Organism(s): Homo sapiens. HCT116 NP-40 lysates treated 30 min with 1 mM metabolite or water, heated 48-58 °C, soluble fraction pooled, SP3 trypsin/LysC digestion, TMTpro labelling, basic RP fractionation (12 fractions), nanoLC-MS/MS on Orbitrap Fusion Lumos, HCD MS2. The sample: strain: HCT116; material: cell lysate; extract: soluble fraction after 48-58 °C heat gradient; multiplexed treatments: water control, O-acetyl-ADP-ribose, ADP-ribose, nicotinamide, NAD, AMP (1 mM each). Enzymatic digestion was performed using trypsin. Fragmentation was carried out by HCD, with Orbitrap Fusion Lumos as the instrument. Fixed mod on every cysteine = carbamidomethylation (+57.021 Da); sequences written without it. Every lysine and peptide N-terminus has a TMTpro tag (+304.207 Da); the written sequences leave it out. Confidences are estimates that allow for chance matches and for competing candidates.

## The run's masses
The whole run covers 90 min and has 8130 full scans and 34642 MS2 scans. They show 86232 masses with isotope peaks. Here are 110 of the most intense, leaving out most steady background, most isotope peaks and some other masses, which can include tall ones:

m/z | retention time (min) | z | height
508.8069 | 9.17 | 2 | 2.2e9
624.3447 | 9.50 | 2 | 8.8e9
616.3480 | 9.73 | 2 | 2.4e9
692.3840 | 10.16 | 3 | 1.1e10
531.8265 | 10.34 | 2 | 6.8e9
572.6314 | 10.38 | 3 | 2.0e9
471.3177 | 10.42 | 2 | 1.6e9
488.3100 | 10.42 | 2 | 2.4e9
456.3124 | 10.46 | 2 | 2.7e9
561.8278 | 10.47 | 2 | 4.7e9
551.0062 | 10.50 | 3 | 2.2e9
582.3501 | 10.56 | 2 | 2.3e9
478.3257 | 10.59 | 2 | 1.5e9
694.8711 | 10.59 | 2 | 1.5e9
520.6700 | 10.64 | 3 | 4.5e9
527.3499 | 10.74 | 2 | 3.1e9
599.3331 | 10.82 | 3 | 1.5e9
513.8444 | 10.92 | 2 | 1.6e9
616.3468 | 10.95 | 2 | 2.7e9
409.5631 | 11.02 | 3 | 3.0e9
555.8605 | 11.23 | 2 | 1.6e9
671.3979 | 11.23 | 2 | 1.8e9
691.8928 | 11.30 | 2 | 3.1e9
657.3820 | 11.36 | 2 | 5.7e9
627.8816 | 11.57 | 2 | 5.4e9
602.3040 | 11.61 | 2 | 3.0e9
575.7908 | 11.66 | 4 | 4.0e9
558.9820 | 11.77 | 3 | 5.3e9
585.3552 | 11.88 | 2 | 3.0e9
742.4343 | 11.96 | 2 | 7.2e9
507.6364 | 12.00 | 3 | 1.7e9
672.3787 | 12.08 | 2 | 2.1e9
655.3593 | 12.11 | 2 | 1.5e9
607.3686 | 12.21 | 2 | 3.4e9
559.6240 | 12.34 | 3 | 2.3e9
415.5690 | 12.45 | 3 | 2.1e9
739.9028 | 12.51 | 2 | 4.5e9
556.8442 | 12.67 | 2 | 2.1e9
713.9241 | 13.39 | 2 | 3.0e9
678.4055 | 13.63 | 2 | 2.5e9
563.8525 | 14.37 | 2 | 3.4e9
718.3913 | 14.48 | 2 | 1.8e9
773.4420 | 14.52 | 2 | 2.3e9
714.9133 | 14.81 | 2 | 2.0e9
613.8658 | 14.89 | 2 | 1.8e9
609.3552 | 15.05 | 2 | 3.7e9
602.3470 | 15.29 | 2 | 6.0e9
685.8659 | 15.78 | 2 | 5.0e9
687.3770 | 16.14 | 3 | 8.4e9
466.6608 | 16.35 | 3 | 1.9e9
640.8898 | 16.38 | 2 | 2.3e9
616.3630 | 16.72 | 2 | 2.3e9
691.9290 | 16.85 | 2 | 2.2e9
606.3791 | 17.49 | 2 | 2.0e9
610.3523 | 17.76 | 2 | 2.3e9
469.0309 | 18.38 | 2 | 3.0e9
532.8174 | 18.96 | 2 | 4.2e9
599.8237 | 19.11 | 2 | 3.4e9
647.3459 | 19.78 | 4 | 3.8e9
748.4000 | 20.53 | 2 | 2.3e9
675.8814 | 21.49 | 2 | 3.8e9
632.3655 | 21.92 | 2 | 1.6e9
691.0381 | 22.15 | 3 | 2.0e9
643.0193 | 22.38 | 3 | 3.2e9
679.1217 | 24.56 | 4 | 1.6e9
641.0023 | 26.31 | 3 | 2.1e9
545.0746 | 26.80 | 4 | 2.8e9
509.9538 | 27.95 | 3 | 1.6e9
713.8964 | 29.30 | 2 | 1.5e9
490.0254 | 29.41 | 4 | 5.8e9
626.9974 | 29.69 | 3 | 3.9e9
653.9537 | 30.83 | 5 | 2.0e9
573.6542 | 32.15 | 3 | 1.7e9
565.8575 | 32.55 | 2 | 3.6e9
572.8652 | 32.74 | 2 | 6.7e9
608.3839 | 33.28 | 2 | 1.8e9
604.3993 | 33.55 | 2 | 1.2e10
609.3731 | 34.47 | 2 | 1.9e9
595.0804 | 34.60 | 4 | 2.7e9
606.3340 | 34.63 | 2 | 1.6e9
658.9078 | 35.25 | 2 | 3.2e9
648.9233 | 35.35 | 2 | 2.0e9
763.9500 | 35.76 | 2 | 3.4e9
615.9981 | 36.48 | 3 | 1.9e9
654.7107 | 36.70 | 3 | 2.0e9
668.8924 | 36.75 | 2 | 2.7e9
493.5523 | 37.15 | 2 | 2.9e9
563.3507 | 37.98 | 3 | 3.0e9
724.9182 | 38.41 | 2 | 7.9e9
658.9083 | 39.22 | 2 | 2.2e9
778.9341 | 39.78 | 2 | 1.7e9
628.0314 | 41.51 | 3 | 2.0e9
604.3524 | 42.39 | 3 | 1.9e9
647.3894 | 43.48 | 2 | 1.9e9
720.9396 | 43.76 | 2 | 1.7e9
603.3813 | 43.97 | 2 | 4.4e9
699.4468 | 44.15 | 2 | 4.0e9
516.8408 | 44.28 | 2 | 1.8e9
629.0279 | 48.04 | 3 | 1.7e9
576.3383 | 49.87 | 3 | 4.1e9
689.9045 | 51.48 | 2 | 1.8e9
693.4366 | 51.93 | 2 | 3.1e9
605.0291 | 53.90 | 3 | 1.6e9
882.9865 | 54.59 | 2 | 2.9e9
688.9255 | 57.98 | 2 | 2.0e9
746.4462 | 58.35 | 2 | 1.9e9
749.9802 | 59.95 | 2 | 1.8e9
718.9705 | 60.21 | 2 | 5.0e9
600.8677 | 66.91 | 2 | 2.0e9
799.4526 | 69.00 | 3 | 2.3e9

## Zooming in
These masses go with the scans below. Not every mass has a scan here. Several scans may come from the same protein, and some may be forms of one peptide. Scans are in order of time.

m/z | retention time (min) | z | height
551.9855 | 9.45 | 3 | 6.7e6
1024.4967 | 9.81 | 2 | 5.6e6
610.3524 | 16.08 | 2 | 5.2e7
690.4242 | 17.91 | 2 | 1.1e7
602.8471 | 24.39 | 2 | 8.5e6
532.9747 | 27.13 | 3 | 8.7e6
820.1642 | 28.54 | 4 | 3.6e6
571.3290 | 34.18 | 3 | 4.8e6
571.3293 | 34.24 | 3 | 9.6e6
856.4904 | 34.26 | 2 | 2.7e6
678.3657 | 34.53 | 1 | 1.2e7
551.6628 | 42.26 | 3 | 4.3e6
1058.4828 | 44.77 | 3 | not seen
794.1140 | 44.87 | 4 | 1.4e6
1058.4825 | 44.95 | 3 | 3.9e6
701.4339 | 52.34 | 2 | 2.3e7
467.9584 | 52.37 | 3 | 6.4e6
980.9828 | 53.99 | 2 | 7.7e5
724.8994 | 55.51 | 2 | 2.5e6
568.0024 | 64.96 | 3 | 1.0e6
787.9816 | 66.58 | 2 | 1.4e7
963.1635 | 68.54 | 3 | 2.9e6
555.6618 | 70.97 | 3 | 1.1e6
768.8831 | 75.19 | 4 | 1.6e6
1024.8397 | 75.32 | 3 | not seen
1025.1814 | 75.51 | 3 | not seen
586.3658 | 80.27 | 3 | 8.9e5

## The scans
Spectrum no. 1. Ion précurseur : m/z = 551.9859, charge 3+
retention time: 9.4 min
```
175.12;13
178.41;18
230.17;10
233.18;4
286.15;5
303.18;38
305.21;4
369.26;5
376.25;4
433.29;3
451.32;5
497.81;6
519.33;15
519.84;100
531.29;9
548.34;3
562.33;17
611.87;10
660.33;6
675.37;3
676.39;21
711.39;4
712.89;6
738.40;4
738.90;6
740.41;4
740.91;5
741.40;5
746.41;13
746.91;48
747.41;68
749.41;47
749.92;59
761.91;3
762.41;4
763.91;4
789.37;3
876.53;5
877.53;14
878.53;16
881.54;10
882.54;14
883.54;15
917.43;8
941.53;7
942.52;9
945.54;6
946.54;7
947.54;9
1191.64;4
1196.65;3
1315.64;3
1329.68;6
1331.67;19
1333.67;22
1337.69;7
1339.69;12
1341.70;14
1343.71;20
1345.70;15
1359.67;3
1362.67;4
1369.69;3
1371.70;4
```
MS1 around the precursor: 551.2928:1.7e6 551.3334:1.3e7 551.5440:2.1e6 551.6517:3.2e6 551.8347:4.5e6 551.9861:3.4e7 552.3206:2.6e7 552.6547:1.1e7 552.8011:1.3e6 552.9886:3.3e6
Ranked matches:
1. KQEEVEQR | firm
Protein: Protein preY, mitochondrial (PYURF, Q96I23)
Annotated peaks: y2+ at 303.18, b6++ at 676.39, b4++ at 562.33, y1+ at 175.12, b5++ at 611.87, y4+ at 531.29, y7+ at 917.43, y5+ at 660.33, b3++ at 497.81, y2-NH3+ at 286.15, b1++ at 369.26, intact tag at 305.21, b2++ at 433.29, y6+ at 789.37

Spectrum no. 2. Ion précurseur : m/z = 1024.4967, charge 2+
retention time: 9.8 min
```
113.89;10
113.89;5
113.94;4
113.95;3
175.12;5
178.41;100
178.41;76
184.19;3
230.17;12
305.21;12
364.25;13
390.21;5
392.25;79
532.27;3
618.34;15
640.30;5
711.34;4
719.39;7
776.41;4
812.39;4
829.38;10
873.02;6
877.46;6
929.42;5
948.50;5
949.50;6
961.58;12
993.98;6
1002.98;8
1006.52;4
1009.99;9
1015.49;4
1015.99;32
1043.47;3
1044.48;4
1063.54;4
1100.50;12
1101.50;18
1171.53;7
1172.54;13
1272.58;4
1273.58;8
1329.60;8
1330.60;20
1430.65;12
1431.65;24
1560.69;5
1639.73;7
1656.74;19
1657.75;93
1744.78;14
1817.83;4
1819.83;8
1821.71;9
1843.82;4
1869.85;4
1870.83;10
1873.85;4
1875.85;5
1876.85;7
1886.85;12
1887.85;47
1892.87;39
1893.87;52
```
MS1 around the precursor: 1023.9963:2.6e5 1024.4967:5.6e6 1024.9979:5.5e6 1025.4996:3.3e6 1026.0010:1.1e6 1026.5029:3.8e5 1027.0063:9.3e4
Ranked matches:
1. SPETGTAGGSSTASYSAGR | firm
Protein: Biorientation of chromosomes in cell division protein 1-like 1 (BOD1L1, Q8NFC6)
Annotated peaks: b1+ at 392.25, precursor-NH3++ at 1015.99, y18+ at 1656.74, b3+ at 618.34, a1+ at 364.25, intact tag at 305.21, y16+ at 1430.65, y12+ at 1100.50, y15+ at 1329.60, y18-NH3+ at 1639.73, b4+ at 719.39, y13+ at 1171.53, b6+ at 877.46, b7+ M+1 at 949.50, y6+ at 640.30, y1+ at 175.12, y4+ at 390.21, b7+ at 948.50, b5+ at 776.41, precursor-H2O++ at 1015.49, y11+ M+1 at 1044.48, y7+ at 711.34, y8+ at 812.39, y14+ at 1272.58, y11+ at 1043.47

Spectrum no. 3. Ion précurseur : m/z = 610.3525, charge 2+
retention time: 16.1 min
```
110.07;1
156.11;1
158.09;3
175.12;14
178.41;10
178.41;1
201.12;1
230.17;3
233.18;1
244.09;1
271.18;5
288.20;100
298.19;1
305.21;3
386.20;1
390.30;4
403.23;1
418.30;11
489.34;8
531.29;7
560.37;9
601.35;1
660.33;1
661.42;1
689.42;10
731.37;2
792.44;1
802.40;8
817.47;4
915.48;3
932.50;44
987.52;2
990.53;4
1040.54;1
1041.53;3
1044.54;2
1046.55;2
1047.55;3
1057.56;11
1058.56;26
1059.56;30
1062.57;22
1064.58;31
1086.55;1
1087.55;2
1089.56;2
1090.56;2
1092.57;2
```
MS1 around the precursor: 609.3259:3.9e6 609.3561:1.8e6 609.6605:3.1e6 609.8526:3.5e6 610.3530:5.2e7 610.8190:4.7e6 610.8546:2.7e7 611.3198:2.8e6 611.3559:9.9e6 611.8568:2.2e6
Ranked matches:
1. LAAEQDIR | firm
Protein: Translin (TSN, Q15631)
Annotated peaks: y2+ at 288.20, b6+ at 932.50, y1+ at 175.12, b1+ at 418.30, b4+ at 689.42, b3+ at 560.37, b2+ at 489.34, y7+ at 802.40, y4+ at 531.29, y2-NH3+ at 271.18, a1+ at 390.30, b5+ at 817.47, intact tag at 305.21, y1-NH3+ at 158.09, y6+ at 731.37, y3-NH3+ at 386.20, y3+ at 403.23, int. QD at 244.09, precursor-H2O++ at 601.35, a4+ at 661.42, y5+ at 660.33

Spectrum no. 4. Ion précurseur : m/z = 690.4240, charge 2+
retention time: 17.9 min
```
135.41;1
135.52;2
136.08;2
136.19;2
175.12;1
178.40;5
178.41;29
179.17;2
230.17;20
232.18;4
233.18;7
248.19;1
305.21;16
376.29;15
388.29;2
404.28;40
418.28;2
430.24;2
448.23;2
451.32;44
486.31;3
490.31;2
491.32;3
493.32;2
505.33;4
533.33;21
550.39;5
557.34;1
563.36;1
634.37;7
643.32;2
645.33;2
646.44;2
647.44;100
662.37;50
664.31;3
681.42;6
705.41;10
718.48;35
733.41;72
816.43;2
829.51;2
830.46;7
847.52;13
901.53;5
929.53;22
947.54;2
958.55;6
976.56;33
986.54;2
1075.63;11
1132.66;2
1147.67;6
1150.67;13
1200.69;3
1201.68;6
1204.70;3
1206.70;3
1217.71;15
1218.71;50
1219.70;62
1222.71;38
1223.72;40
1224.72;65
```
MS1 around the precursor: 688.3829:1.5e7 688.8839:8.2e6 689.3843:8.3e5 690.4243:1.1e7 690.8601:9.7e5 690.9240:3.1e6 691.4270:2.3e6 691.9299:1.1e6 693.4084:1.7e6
Ranked matches:
1. VEEAPVK | firm
Protein: Biorientation of chromosomes in cell division protein 1-like 1 (BOD1L1, Q8NFC6)
Annotated peaks: y3+ at 647.44, b4+ at 733.41, b3+ at 662.37, y1+ at 451.32, b1+ at 404.28, y4+ at 718.48, y6+ at 976.56, b6+ at 929.53, b2+ at 533.33, intact tag at 305.21, a1+ at 376.29, y5+ at 847.52, a4+ at 705.41, a3+ at 634.37, b5+ at 830.46, precursor-H2O++ at 681.42, y6-H2O+ at 958.55, a6+ at 901.53, y2+ at 550.39, a2+ at 505.33, y5-H2O+ at 829.51

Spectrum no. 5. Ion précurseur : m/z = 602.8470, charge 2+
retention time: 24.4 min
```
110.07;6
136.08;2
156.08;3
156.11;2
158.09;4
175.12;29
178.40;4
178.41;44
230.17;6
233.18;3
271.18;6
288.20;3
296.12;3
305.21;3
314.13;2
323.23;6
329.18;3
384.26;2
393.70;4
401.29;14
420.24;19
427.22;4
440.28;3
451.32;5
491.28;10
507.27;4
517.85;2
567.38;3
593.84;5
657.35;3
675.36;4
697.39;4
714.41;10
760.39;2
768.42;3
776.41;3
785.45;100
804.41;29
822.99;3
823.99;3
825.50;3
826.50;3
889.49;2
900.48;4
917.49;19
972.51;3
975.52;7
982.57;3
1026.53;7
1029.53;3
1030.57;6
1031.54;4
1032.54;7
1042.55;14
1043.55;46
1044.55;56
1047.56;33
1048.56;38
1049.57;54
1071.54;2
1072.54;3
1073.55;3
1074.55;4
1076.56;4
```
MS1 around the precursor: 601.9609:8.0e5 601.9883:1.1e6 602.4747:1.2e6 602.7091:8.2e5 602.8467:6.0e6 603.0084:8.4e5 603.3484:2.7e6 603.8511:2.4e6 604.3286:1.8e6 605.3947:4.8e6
Ranked matches:
1. DAPSELLR | firm
Protein: DnaJ homolog subfamily C member 12 (DNAJC12, Q9UKB3)
Annotated peaks: y7+ at 785.45, b5+ at 804.41, y1+ at 175.12, b1+ at 420.24, b6+ at 917.49, y3+ at 401.29, b2+ at 491.28, y6+ at 714.41, y2-NH3+ at 271.18, b7+ at 1030.57, precursor-H2O++ at 593.84, b4+ at 675.36, y1-NH3+ at 158.09, y6-NH3+ at 697.39, int. PSEL at 427.22, b4-H2O+ at 657.35, a5+ at 776.41, intact tag at 305.21, y7-NH3+ at 768.42, int. PSE-H2O at 296.12, y2+ at 288.20, a6+ at 889.49, int. PSE at 314.13, y3-NH3+ at 384.26

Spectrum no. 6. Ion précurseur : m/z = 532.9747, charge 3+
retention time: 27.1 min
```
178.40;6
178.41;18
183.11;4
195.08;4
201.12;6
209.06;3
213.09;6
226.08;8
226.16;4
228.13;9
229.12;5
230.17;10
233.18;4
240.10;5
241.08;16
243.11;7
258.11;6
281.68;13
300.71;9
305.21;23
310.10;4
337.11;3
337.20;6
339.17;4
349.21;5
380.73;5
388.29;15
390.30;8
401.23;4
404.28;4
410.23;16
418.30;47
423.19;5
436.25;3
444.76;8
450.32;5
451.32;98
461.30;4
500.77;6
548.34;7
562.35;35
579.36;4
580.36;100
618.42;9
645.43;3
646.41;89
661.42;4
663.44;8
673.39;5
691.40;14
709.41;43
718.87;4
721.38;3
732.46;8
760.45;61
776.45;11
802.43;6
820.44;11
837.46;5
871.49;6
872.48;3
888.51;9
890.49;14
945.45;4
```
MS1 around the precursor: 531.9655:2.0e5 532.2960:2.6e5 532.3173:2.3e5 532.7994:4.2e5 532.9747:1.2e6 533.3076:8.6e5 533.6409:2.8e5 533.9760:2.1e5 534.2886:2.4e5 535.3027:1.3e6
Ranked matches:
1. LDLNQEEK | firm
Protein: DNA repair protein XRCC1 (XRCC1, P18887)
Annotated peaks: y2+ at 580.36, y1+ at 451.32, b3+ at 646.41, b4+ at 760.45, b1+ at 418.30, y3+ at 709.41, y2-H2O+ at 562.35, intact tag at 305.21, y4-H2O++ at 410.23, y3-H2O+ at 691.40, y2-H2O++ at 281.68, y4-NH3+ at 820.44, b5+ at 888.51, a3+ at 618.42, int. LN at 228.13, a4+ at 732.46, a1+ at 390.30, int. NQ at 243.11, int. DL-CO at 201.12, b5-NH3+ at 871.49, int. QE at 258.11, y4+ at 837.46, int. DL at 229.12, int. QE-H2O at 240.10, y1++ at 226.16

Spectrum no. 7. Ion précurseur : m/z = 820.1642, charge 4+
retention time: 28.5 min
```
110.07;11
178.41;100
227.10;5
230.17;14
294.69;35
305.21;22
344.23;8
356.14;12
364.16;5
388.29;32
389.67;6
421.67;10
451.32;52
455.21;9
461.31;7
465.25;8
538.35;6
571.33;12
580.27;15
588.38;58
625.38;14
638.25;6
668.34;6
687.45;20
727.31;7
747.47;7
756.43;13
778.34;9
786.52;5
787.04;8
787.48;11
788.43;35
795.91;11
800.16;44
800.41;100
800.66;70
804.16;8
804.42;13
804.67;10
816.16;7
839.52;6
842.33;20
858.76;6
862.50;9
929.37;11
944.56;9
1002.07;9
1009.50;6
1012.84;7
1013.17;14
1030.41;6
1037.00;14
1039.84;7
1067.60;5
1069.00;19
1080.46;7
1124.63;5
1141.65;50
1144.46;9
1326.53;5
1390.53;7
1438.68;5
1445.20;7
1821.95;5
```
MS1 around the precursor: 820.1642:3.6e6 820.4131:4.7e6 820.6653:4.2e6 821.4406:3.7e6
Ranked matches:
1. CDM(ox)DSTNMDSNLKPEEVVHK | firm
Protein: Biorientation of chromosomes in cell division protein 1-like 1 (BOD1L1, Q8NFC6)
Annotated peaks: y2+ at 588.38, y1+ at 451.32, y7+ at 1141.65, y2++ at 294.69, intact tag at 305.21, b4+ at 842.33, y3+ at 687.45, b13++ at 1069.00, b2+ at 580.27, precursor-CH4SO++++ M+1 at 804.42, int. PEE at 356.14, y7++ at 571.33, b5+ at 929.37, imm(H) at 110.07, y8++ at 787.48, precursor-CH4SO++++ M+2 at 804.67, y12++ at 1002.07, b7+ at 1144.46, y11++ at 944.56, int. PEEV at 455.21, b4-CH4SO+ at 778.34, b1+ at 465.25, precursor-CH4SO++++ at 804.16, y3++ at 344.23, b3+ at 727.31, int. SNLK at 747.47, b9+ at 1390.53, b7-CH4SO+ at 1080.46, b6+ at 1030.41, y4+ at 786.52, y13++ at 1067.60, b9-CH4SO+ at 1326.53

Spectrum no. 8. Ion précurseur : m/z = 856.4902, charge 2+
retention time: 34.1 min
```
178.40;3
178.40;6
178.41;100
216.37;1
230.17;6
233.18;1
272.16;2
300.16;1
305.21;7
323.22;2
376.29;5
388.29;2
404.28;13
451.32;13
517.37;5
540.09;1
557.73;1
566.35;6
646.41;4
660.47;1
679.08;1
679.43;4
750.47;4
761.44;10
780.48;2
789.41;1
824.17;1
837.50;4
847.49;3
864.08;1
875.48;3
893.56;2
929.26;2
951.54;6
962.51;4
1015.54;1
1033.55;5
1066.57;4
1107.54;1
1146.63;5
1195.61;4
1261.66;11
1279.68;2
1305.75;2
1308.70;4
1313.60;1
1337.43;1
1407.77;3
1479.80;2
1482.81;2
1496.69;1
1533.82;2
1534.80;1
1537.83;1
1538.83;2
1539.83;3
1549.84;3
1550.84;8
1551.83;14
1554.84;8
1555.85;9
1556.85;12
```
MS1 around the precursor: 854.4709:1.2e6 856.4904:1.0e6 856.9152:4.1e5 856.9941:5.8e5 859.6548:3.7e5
Ranked matches:
1. VLEDNSALDK | firm
Protein: Dipeptidyl peptidase 4 (DPP4, P27487)
Annotated peaks: y1+ at 451.32, b1+ at 404.28, b9+ at 1261.66, b4+ at 761.44, intact tag at 305.21, y6+ at 951.54, y2+ at 566.35, b7+ at 1033.55, b8+ at 1146.63, b2+ at 517.37, a1+ at 376.29, y9+ at 1308.70, b6+ at 962.51, y8+ at 1195.61, y7+ at 1066.57, b3+ at 646.41, y5+ at 837.50, y3+ at 679.43, y4+ at 750.47, precursor-H2O++ at 847.49, b5+ at 875.48, int. SAL at 272.16, b7-H2O+ at 1015.54, int. ALD at 300.16

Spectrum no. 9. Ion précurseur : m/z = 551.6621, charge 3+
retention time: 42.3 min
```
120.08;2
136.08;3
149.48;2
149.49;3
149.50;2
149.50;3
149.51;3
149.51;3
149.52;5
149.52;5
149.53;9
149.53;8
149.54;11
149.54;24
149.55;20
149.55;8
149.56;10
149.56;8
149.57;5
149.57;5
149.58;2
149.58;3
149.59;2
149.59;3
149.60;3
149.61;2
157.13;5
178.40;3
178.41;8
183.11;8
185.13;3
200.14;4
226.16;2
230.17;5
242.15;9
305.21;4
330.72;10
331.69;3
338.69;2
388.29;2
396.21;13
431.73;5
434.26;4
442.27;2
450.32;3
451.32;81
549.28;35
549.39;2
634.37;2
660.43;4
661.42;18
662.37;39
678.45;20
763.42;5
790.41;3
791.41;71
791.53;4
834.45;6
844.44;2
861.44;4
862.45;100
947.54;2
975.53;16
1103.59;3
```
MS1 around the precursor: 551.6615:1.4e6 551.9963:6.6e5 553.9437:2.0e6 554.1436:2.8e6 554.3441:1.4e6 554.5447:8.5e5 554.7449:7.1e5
Ranked matches:
1. EDLEALQVK | firm
Protein: Exostosin-2 (EXT2, Q93063)
Annotated peaks: b5+ at 862.45, y1+ at 451.32, b4+ at 791.41, b3+ at 662.37, b2+ at 549.28, y3+ at 678.45, y3-NH3+ at 661.42, b6+ at 975.53, int. LQ at 242.15, a5+ at 834.45, a4+ at 763.42, int. AL-CO at 157.13, b1+ at 434.26, intact tag at 305.21, y4+ at 791.53, y3-H2O+ at 660.43, b7+ at 1103.59, int. AL at 185.13, a6+ at 947.54, b5-H2O+ at 844.44, y1++ at 226.16, a3+ at 634.37

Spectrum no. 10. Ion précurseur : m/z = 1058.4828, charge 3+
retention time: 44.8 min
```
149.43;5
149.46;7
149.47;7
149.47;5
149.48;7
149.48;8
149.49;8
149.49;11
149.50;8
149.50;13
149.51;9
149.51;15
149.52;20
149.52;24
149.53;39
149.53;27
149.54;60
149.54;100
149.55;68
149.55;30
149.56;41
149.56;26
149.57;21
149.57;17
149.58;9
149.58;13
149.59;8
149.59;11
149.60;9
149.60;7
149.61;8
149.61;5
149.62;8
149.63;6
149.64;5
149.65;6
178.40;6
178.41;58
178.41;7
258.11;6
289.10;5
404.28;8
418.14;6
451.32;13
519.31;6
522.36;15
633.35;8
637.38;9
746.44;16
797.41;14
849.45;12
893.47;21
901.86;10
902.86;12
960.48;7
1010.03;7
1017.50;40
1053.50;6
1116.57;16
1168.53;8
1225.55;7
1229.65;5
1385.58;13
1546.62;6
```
Ranked matches:
1. VDNLM(ox)CDGCCQEAAIVGYCDAK | firm
Protein: Profilin-2 (PFN2, P35080)
Annotated peaks: y6+ at 1017.50, b5+ at 893.47, b4+ at 746.44, y7+ at 1116.57, y2+ at 522.36, y4+ at 797.41, y1+ at 451.32, b9+ at 1385.58, y3+ at 637.38, b1+ at 404.28, b3+ at 633.35, b7+ at 1168.53, y5+ at 960.48, b8+ at 1225.55, b6+ at 1053.50, int. CQE at 418.14, b2+ at 519.31, y8+ at 1229.65

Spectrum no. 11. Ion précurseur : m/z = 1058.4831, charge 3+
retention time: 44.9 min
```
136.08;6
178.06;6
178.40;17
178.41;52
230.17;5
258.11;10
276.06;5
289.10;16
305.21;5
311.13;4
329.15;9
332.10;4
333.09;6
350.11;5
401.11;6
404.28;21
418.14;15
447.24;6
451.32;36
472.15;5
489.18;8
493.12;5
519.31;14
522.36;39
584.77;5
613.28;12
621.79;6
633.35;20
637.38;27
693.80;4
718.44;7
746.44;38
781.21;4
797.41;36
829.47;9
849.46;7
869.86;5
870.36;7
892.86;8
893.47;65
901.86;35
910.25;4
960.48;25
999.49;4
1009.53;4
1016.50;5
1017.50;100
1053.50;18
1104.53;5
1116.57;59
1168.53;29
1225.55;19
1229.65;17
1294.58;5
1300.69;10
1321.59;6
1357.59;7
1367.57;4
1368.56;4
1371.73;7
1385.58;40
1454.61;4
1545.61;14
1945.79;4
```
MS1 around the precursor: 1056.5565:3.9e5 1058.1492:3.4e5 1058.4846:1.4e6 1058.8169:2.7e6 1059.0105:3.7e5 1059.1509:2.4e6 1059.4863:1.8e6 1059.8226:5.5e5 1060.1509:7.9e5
The same precursor as scan 10 and at about the same time. Shared peaks include scan 10's y1+, y2+, y3+, y4+, y5+, y6+, y7+ and y8+.
Ranked matches:
1. VDNLM(ox)CDGCCQEAAIVGYCDAK | firm
Protein: Profilin-2 (PFN2, P35080)
Annotated peaks: y6+ at 1017.50, b5+ at 893.47, y7+ at 1116.57, b9+ at 1385.58, y2+ at 522.36, b4+ at 746.44, y4+ at 797.41, y1+ at 451.32, b7+ at 1168.53, y3+ at 637.38, y5+ at 960.48, b1+ at 404.28, b3+ at 633.35, b8+ at 1225.55, b6+ at 1053.50, y8+ at 1229.65, int. CQ at 289.10, int. CQE at 418.14, b10+ at 1545.61, b2+ at 519.31, y9+ at 1300.69, int. QE at 258.11, int. QEA at 329.15, b5-CH4SO+ at 829.47, int. CQEA at 489.18, a4+ at 718.44, a9+ at 1357.59, y10+ at 1371.73, int. CDG at 333.09, imm(Y) at 136.08, b9-CH4SO+ at 1321.59, intact tag at 305.21, int. CD at 276.06, b7-CH4SO+ at 1104.53, int. CDGC at 493.12, b9-NH3+ at 1368.56, int. QEA-H2O at 311.13, y6-H2O+ at 999.49, b9-H2O+ at 1367.57

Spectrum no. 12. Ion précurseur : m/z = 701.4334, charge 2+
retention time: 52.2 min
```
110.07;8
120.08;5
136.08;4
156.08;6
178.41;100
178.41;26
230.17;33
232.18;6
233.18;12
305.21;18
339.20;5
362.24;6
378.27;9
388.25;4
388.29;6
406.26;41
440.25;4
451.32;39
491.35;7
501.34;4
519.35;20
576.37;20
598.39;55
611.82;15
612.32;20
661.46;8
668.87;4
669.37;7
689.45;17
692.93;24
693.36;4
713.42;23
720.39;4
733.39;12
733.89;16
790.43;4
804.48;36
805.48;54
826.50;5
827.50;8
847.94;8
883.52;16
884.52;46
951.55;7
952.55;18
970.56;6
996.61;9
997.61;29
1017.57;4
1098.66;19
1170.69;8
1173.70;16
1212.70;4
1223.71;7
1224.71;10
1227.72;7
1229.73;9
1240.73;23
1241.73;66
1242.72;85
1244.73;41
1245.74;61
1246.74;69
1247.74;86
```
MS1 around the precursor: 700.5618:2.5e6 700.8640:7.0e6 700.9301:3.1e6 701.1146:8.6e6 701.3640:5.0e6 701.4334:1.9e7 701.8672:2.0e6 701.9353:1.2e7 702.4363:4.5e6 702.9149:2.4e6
Ranked matches:
1. TIGIDFK | firm
Protein: Ras-related protein Rab-10 (RAB10, P61026) (or a close relative)
Annotated peaks: y2+ at 598.39, b1+ at 406.26, y1+ at 451.32, b5+ at 804.48, y3+ at 713.42, b3+ at 576.37, b2+ at 519.35, intact tag at 305.21, b4+ at 689.45, y5+ at 883.52, a1+ at 378.27, y6+ at 996.61, a4+ at 661.46, a2+ at 491.35, b6+ at 951.55, imm(F) at 120.08, y4+ at 826.50, b2-H2O+ at 501.34

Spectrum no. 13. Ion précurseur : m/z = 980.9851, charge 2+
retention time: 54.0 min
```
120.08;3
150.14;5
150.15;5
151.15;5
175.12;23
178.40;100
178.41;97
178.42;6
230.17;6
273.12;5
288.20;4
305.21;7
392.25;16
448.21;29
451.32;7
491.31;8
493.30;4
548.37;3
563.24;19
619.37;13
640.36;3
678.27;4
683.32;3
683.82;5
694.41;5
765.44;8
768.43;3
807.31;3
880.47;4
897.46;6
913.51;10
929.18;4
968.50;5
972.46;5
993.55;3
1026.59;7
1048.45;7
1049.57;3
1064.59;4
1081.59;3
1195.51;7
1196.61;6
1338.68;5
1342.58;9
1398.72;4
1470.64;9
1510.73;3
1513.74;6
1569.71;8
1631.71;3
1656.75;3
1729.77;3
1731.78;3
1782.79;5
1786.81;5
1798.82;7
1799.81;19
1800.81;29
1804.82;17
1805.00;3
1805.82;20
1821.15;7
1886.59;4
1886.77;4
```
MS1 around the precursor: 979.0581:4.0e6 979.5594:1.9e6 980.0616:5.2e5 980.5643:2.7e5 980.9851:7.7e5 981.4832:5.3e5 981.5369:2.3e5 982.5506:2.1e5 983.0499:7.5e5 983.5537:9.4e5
Ranked matches:
1. SVQFFLQEDDSADR | firm
Protein: Anion exchange protein 2 (SLC4A2, P04920)
Annotated peaks: y4+ at 448.21, y1+ at 175.12, y5+ at 563.24, b1+ at 392.25, b3+ at 619.37, b5+ at 913.51, y12+ at 1470.64, y11+ at 1342.58, b2+ at 491.31, y13+ at 1569.71, y10+ at 1195.51, b6+ at 1026.59, y9+ at 1048.45, intact tag at 305.21, b10+ at 1513.74, y2-NH3+ at 273.12, precursor-NH3++ at 972.46, b9+ at 1398.72, y6+ at 678.27, y7+ at 807.31, imm(F) at 120.08

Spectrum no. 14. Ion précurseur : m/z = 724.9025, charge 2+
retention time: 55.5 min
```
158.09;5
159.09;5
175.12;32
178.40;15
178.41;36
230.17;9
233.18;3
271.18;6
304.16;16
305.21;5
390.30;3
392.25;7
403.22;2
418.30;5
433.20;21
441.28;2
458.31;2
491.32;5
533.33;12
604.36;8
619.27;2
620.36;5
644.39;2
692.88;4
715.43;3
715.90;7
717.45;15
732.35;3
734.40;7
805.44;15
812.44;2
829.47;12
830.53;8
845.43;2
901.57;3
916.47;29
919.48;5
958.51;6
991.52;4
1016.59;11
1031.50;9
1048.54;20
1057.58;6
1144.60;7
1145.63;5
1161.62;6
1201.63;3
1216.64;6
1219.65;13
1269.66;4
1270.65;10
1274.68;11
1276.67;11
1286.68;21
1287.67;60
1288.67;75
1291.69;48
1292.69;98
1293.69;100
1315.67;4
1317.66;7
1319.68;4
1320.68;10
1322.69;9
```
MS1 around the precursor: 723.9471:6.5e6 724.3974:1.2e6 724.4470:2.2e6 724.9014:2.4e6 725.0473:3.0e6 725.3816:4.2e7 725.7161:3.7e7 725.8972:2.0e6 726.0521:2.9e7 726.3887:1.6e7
Ranked matches:
1. LDALLADEER | firm
Protein: Tumor necrosis factor receptor type 1-associated DEATH domain protein (TRADD, Q15628)
Annotated peaks: y1+ at 175.12, y8+ at 916.47, y3+ at 433.20, y2+ at 304.16, b4+ at 717.45, b2+ at 533.33, b7+ at 1016.59, b9+ at 1274.68, y9+ at 1031.50, b5+ at 830.53, b3+ at 604.36, b1+ at 418.30, intact tag at 305.21, y1-NH3+ at 158.09, b8+ at 1145.63, y6+ at 732.35, b6+ at 901.57, a1+ at 390.30, y5+ at 619.27, y7+ at 845.43

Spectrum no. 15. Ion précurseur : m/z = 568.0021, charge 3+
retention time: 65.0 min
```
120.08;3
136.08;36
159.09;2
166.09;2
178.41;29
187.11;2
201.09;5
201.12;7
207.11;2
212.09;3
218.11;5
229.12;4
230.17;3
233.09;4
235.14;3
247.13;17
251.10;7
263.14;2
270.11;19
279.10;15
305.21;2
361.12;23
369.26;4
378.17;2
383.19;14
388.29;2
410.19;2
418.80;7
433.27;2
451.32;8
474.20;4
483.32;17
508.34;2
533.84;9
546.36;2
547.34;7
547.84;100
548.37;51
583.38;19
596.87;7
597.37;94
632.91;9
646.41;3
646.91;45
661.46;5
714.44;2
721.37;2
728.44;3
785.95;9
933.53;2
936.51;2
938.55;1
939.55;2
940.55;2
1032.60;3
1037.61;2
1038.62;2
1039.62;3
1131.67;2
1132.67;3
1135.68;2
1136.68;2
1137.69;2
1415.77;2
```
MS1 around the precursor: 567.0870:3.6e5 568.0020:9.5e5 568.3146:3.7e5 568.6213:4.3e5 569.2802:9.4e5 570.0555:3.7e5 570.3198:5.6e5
Ranked matches:
1. KVEEVVYDL | firm
Protein: Translin (TSN, Q15631)
Annotated peaks: b4++ at 547.84, b5++ at 597.37, b6++ at 646.91, imm(Y) at 136.08, y2+ at 247.13, b3++ at 483.32, int. YD at 279.10, b8++ at 785.95, int. YD-CO at 251.10, b2++ at 418.80, b1++ at 369.26, y2-H2O+ at 229.12, b7++ at 728.44, int. VY-CO at 235.14, y3+ at 410.19, int. VYD at 378.17, intact tag at 305.21, int. VY at 263.14

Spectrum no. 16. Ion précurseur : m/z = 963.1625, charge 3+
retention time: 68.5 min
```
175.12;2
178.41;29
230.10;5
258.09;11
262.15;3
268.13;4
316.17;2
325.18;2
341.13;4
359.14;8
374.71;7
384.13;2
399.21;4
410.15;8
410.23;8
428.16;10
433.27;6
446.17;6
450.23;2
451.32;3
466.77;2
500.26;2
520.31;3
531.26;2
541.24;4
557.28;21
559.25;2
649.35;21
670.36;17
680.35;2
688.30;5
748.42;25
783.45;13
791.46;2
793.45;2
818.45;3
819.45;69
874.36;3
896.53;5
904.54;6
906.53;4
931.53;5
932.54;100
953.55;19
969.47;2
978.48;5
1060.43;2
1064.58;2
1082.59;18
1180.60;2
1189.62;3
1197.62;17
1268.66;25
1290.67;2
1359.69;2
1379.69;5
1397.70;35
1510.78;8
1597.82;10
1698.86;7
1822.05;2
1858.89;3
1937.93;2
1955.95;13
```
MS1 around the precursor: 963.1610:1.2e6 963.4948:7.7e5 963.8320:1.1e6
Ranked matches:
1. QSEVALPCTSIEADEGLIIGTHSR | firm
Protein: Biorientation of chromosomes in cell division protein 1-like 1 (BOD1L1, Q8NFC6)
Annotated peaks: b6+ at 932.54, b5+ at 819.45, y13+ at 1397.70, b4+ at 748.42, y12+ at 1268.66, b3+ at 649.35, y5+ at 557.28, y9+ at 953.55, y10+ at 1082.59, y11+ at 1197.62, y6+ at 670.36, y7+ at 783.45, y18+ at 1955.95, int. PC at 258.09, y15+ at 1597.82, y14+ at 1510.78, int. PCT at 359.14, y16+ at 1698.86, b1+ at 433.27, a6+ at 904.54, int. PCTS at 446.17, int. PCTSIE at 688.30, y18++ at 978.48, y8+ at 896.53, int. PC-CO at 230.10, y13-H2O+ at 1379.69, y3+ at 399.21, int. PCT-H2O at 341.13, y17+ at 1858.89, b2+ at 520.31, b8+ at 1189.62, y2+ at 262.15, y10-H2O+ at 1064.58, b9+ at 1290.67, y4+ at 500.26, y1+ at 175.12, b10-H2O+ at 1359.69, a5+ at 791.46, y18-H2O++ at 969.47, int. PCTSI at 559.25, y11-NH3+ at 1180.60, y18-H2O+ at 1937.93

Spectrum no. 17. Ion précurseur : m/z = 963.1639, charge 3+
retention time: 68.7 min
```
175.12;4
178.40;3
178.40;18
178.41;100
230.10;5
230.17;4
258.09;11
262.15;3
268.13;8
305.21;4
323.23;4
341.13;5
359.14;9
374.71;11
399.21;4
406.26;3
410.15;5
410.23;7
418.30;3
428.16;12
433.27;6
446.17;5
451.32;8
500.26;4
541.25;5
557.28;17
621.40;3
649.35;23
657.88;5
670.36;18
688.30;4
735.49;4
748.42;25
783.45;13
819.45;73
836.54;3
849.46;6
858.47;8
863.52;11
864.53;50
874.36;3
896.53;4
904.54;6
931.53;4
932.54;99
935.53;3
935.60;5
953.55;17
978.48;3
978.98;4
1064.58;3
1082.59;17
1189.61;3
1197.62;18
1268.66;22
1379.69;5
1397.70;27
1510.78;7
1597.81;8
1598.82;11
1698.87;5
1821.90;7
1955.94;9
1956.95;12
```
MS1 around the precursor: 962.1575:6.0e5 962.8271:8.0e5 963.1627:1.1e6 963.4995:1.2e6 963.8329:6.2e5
The same precursor as scan 16 and at about the same time. Shared peaks include scan 16's y11+, y12+, y13+, y14+, y15+, y16+, y18+ and y18++.
Ranked matches:
1. QSEVALPCTSIEADEGLIIGTHSR | firm
Protein: Biorientation of chromosomes in cell division protein 1-like 1 (BOD1L1, Q8NFC6)
Annotated peaks: b6+ at 932.54, b5+ at 819.45, y13+ at 1397.70, b4+ at 748.42, b3+ at 649.35, y12+ at 1268.66, y11+ at 1197.62, y6+ at 670.36, y9+ at 953.55, y10+ at 1082.59, y5+ at 557.28, y7+ at 783.45, y18+ M+1 at 1956.95, int. PC at 258.09, y15+ M+1 at 1598.82, int. PCT at 359.14, y18+ at 1955.94, y15+ at 1597.81, y14+ at 1510.78, a6+ at 904.54, b1+ at 433.27, int. PCTS at 446.17, int. PC-CO at 230.10, y16+ at 1698.87, int. PCT-H2O at 341.13, y13-H2O+ at 1379.69, y1+ at 175.12, y18++ M+1 at 978.98, y8+ at 896.53, y3+ at 399.21, intact tag at 305.21, y4+ at 500.26, int. PCTSIE at 688.30, y10-H2O+ at 1064.58, y2+ at 262.15, b8+ at 1189.61, y18++ at 978.48

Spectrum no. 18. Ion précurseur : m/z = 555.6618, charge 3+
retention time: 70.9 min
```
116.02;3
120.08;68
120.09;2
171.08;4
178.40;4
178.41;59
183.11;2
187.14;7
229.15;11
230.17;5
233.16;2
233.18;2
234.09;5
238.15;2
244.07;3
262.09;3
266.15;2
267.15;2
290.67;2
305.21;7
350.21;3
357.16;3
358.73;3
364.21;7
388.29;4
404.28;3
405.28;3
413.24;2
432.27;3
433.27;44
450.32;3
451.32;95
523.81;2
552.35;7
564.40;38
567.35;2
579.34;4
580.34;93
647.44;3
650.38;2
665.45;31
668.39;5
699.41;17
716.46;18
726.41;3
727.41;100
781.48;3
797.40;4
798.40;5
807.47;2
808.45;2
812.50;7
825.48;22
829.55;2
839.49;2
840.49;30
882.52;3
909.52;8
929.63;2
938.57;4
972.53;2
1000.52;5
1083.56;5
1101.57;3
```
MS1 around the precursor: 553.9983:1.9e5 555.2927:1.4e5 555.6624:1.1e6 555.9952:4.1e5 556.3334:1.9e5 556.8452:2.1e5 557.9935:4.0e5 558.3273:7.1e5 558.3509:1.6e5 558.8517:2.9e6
Ranked matches:
1. QFFICTIK | firm
Protein: Peptidyl-prolyl cis-trans isomerase F, mitochondrial (PPIF, P30405)
Annotated peaks: b3+ at 727.41, y1+ at 451.32, b2+ at 580.34, imm(F) at 120.08, b1+ at 433.27, y2+ at 564.40, y3+ at 665.45, b4+ at 840.49, y4+ at 825.48, a3+ at 699.41, a2+ at 552.35, a4+ at 812.50, intact tag at 305.21, b6-H2O+ at 1083.56, int. CT-CO at 234.09, b5+ at 1000.52, y5+ at 938.57, int. CT-H2O at 244.07, int. CT at 262.09, b6+ at 1101.57, y3-H2O+ at 647.44, a1+ at 405.28, a5+ at 972.53, y4++ at 413.24, y4-H2O+ at 807.47, y4-NH3+ at 808.45

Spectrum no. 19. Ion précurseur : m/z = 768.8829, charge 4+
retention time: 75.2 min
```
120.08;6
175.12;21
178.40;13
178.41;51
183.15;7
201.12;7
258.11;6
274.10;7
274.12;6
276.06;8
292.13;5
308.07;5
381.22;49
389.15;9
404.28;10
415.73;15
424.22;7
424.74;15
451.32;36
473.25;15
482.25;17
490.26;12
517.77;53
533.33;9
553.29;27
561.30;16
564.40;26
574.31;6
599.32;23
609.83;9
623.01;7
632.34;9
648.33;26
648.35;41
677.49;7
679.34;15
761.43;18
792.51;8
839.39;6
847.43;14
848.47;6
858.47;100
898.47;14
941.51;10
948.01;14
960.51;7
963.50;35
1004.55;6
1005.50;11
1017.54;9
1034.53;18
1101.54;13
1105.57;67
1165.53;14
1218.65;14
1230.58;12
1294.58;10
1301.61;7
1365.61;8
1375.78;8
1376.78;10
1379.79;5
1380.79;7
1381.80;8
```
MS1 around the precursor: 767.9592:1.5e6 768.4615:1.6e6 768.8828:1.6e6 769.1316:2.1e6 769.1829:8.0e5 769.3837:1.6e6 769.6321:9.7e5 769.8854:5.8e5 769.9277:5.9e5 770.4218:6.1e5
Ranked matches:
1. VEDLSDAAIISTSTAECM(ox)PISASIDR | firm
Protein: Biorientation of chromosomes in cell division protein 1-like 1 (BOD1L1, Q8NFC6)
Annotated peaks: y8+ at 858.47, b8+ at 1105.57, b3+ at 648.35, b6+ at 963.50, y6+ at 648.33, y1+ at 175.12, b4+ at 761.43, b7+ at 1034.53, y5+ at 561.30, y10+ at 1165.53, b9+ at 1218.65, y10-CH4SO+ at 1101.54, y4+ at 490.26, y11-CH4SO+ at 1230.58, y9+ at 1005.50, b1+ at 404.28, y11+ at 1294.58, y9-CH4SO+ at 941.51, b2+ at 533.33, y12+ at 1365.61, y12-CH4SO+ at 1301.61, int. SDA at 274.10, int. LS at 201.12, int. DAA at 258.11, b5+ at 848.47, int. CM(ox) at 308.07

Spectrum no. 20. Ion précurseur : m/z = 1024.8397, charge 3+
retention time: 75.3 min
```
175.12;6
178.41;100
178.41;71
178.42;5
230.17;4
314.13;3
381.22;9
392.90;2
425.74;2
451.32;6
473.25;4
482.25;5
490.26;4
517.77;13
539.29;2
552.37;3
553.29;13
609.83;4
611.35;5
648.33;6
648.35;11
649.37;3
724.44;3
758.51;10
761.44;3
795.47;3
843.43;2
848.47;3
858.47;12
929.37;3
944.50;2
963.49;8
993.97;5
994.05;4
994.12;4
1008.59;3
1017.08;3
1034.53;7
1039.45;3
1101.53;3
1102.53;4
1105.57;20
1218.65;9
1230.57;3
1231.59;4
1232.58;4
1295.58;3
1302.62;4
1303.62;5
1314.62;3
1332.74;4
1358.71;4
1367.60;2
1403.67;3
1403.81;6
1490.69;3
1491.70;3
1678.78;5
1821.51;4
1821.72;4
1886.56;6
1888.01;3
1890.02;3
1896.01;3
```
The same neutral mass as scan 19, at another charge and at about the same time. The peaks in common include scan 19's b6+, b7+, b8+, b9+, y1+, y4+, y6+ and y8+.
Ranked matches:
1. VEDLSDAAIISTSTAECM(ox)PISASIDR | good
Protein: Biorientation of chromosomes in cell division protein 1-like 1 (BOD1L1, Q8NFC6)
Annotated peaks: b8+ at 1105.57, y8+ at 858.47, b3+ at 648.35, b9+ at 1218.65, b6+ at 963.49, b7+ at 1034.53, y1+ at 175.12, y6+ at 648.33, y4+ at 490.26, y10-CH4SO+ M+1 at 1102.53, y10-CH4SO+ at 1101.53, b5+ at 848.47, b4+ at 761.44, y11-CH4SO+ at 1230.57

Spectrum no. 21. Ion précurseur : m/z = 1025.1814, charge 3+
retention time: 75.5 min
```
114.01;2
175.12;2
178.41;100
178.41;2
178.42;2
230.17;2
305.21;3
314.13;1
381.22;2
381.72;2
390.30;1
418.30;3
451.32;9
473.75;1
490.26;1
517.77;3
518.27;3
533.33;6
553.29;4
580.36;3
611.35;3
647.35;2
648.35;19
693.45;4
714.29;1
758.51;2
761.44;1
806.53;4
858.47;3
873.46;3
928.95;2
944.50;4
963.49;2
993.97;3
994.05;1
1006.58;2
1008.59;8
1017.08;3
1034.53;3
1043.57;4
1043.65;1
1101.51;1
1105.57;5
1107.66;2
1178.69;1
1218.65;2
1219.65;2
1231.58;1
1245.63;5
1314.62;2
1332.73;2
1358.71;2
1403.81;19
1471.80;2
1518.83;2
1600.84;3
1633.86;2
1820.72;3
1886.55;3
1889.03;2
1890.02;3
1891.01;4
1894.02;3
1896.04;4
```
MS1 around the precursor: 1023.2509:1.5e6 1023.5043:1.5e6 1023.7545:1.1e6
Ranked matches:
1. VEDLSDAAIISTSTAECM(ox)PISASIDR selected as M+1 | good
Protein: Biorientation of chromosomes in cell division protein 1-like 1 (BOD1L1, Q8NFC6)
Annotated peaks: b3+ at 648.35, b2+ at 533.33, b8+ at 1105.57, y8+ at 858.47, intact tag at 305.21, b7+ at 1034.53, b9+ M+1 at 1219.65, b6+ at 963.49, b9+ at 1218.65, y1+ at 175.12, b4+ at 761.44, y4+ at 490.26

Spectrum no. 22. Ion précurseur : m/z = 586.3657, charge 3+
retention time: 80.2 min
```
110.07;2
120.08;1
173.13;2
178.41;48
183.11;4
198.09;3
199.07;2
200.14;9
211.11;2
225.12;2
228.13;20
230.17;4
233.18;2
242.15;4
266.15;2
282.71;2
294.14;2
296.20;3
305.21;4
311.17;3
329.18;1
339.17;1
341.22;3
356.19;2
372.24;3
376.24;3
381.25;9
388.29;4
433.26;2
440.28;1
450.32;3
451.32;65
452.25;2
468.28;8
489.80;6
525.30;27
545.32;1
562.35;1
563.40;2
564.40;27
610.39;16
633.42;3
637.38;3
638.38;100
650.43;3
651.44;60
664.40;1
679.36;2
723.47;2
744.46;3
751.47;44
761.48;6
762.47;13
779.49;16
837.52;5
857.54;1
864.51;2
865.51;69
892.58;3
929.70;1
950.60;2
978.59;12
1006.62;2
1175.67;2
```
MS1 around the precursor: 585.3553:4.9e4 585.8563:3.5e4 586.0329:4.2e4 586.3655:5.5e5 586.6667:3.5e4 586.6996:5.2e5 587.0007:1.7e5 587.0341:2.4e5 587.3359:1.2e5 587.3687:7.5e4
Ranked matches:
1. YGIINLQSLK | firm
Protein: DDB1- and CUL4-associated factor 4 (DCAF4, Q8WV16)
Annotated peaks: b3+ at 638.38, b5+ at 865.51, y1+ at 451.32, y3+ at 651.44, b4+ at 751.47, y2+ at 564.40, b2+ at 525.30, int. IN at 228.13, a3+ at 610.39, y4+ at 779.49, y4-NH3+ at 762.47, b6+ at 978.59, y4-H2O++ at 381.25, int. IN-CO at 200.14, b1+ at 468.28, y4-H2O+ at 761.48, a5+ at 837.52, intact tag at 305.21, int. LQ at 242.15, int. IIN at 341.22, y3-H2O+ at 633.42, int. LQS-H2O at 311.17, y5+ at 892.58, a6+ at 950.60, a4+ at 723.47, y2++ at 282.71, y6+ at 1006.62, b8-H2O+ at 1175.67, int. NLQ at 356.19, a1+ at 440.28, int. LQS at 329.18

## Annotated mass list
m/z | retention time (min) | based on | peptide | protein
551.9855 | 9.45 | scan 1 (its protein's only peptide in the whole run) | KQEEVEQR | PYURF (rests on one peptide)
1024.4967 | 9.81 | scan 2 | SPETGTAGGSSTASYSAGR | BOD1L1
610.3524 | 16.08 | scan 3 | LAAEQDIR | TSN
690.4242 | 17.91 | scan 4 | VEEAPVK | BOD1L1
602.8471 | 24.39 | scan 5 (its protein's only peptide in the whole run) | DAPSELLR | DNAJC12 (rests on one peptide)
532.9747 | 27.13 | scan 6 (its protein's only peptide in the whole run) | LDLNQEEK | XRCC1 (rests on one peptide)
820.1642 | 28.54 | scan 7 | CDM(ox)DSTNMDSNLKPEEVVHK | BOD1L1
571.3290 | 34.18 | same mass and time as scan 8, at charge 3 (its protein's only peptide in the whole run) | VLEDNSALDK | DPP4 (rests on one peptide)
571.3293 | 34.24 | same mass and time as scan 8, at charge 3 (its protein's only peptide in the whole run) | VLEDNSALDK | DPP4 (rests on one peptide)
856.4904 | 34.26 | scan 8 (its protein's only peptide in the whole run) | VLEDNSALDK | DPP4 (rests on one peptide)
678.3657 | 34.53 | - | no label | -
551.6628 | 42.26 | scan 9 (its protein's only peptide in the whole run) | EDLEALQVK | EXT2 (rests on one peptide)
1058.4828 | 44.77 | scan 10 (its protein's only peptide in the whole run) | VDNLM(ox)CDGCCQEAAIVGYCDAK | PFN2 (rests on one peptide)
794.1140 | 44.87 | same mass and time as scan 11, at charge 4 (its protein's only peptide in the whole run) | VDNLM(ox)CDGCCQEAAIVGYCDAK | PFN2 (rests on one peptide)
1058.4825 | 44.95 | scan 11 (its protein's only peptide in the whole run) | VDNLM(ox)CDGCCQEAAIVGYCDAK | PFN2 (rests on one peptide)
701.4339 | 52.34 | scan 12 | TIGIDFK | RAB10 (or a close relative)
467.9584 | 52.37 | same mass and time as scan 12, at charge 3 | TIGIDFK | RAB10 (or a close relative)
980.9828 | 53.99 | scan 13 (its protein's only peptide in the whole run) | SVQFFLQEDDSADR | SLC4A2 (rests on one peptide)
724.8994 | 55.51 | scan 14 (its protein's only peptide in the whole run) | LDALLADEER | TRADD (rests on one peptide)
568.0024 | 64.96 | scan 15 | KVEEVVYDL | TSN
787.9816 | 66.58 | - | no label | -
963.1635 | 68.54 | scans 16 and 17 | QSEVALPCTSIEADEGLIIGTHSR | BOD1L1
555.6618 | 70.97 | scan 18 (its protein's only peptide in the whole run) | QFFICTIK | PPIF (rests on one peptide)
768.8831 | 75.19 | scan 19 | VEDLSDAAIISTSTAECM(ox)PISASIDR | BOD1L1
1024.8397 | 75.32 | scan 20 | VEDLSDAAIISTSTAECM(ox)PISASIDR | BOD1L1
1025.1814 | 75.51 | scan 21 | VEDLSDAAIISTSTAECM(ox)PISASIDR selected as M+1 | BOD1L1
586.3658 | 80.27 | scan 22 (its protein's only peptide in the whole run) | YGIINLQSLK | DCAF4 (rests on one peptide)

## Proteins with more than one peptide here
- Scans 2, 4, 7, 16, 17, 19, 20 and 21: 5 peptides of Biorientation of chromosomes in cell division protein 1-like 1 (BOD1L1, Q8NFC6). These scans cover residues 876-895, 1547-1570, 2321-2346, 2475-2493 and 3041-3047 of its 3051 residues.
- Scans 3 and 15: 2 peptides of Translin (TSN, Q15631). These scans cover residues 14-21 and 204-212 of its 228 residues.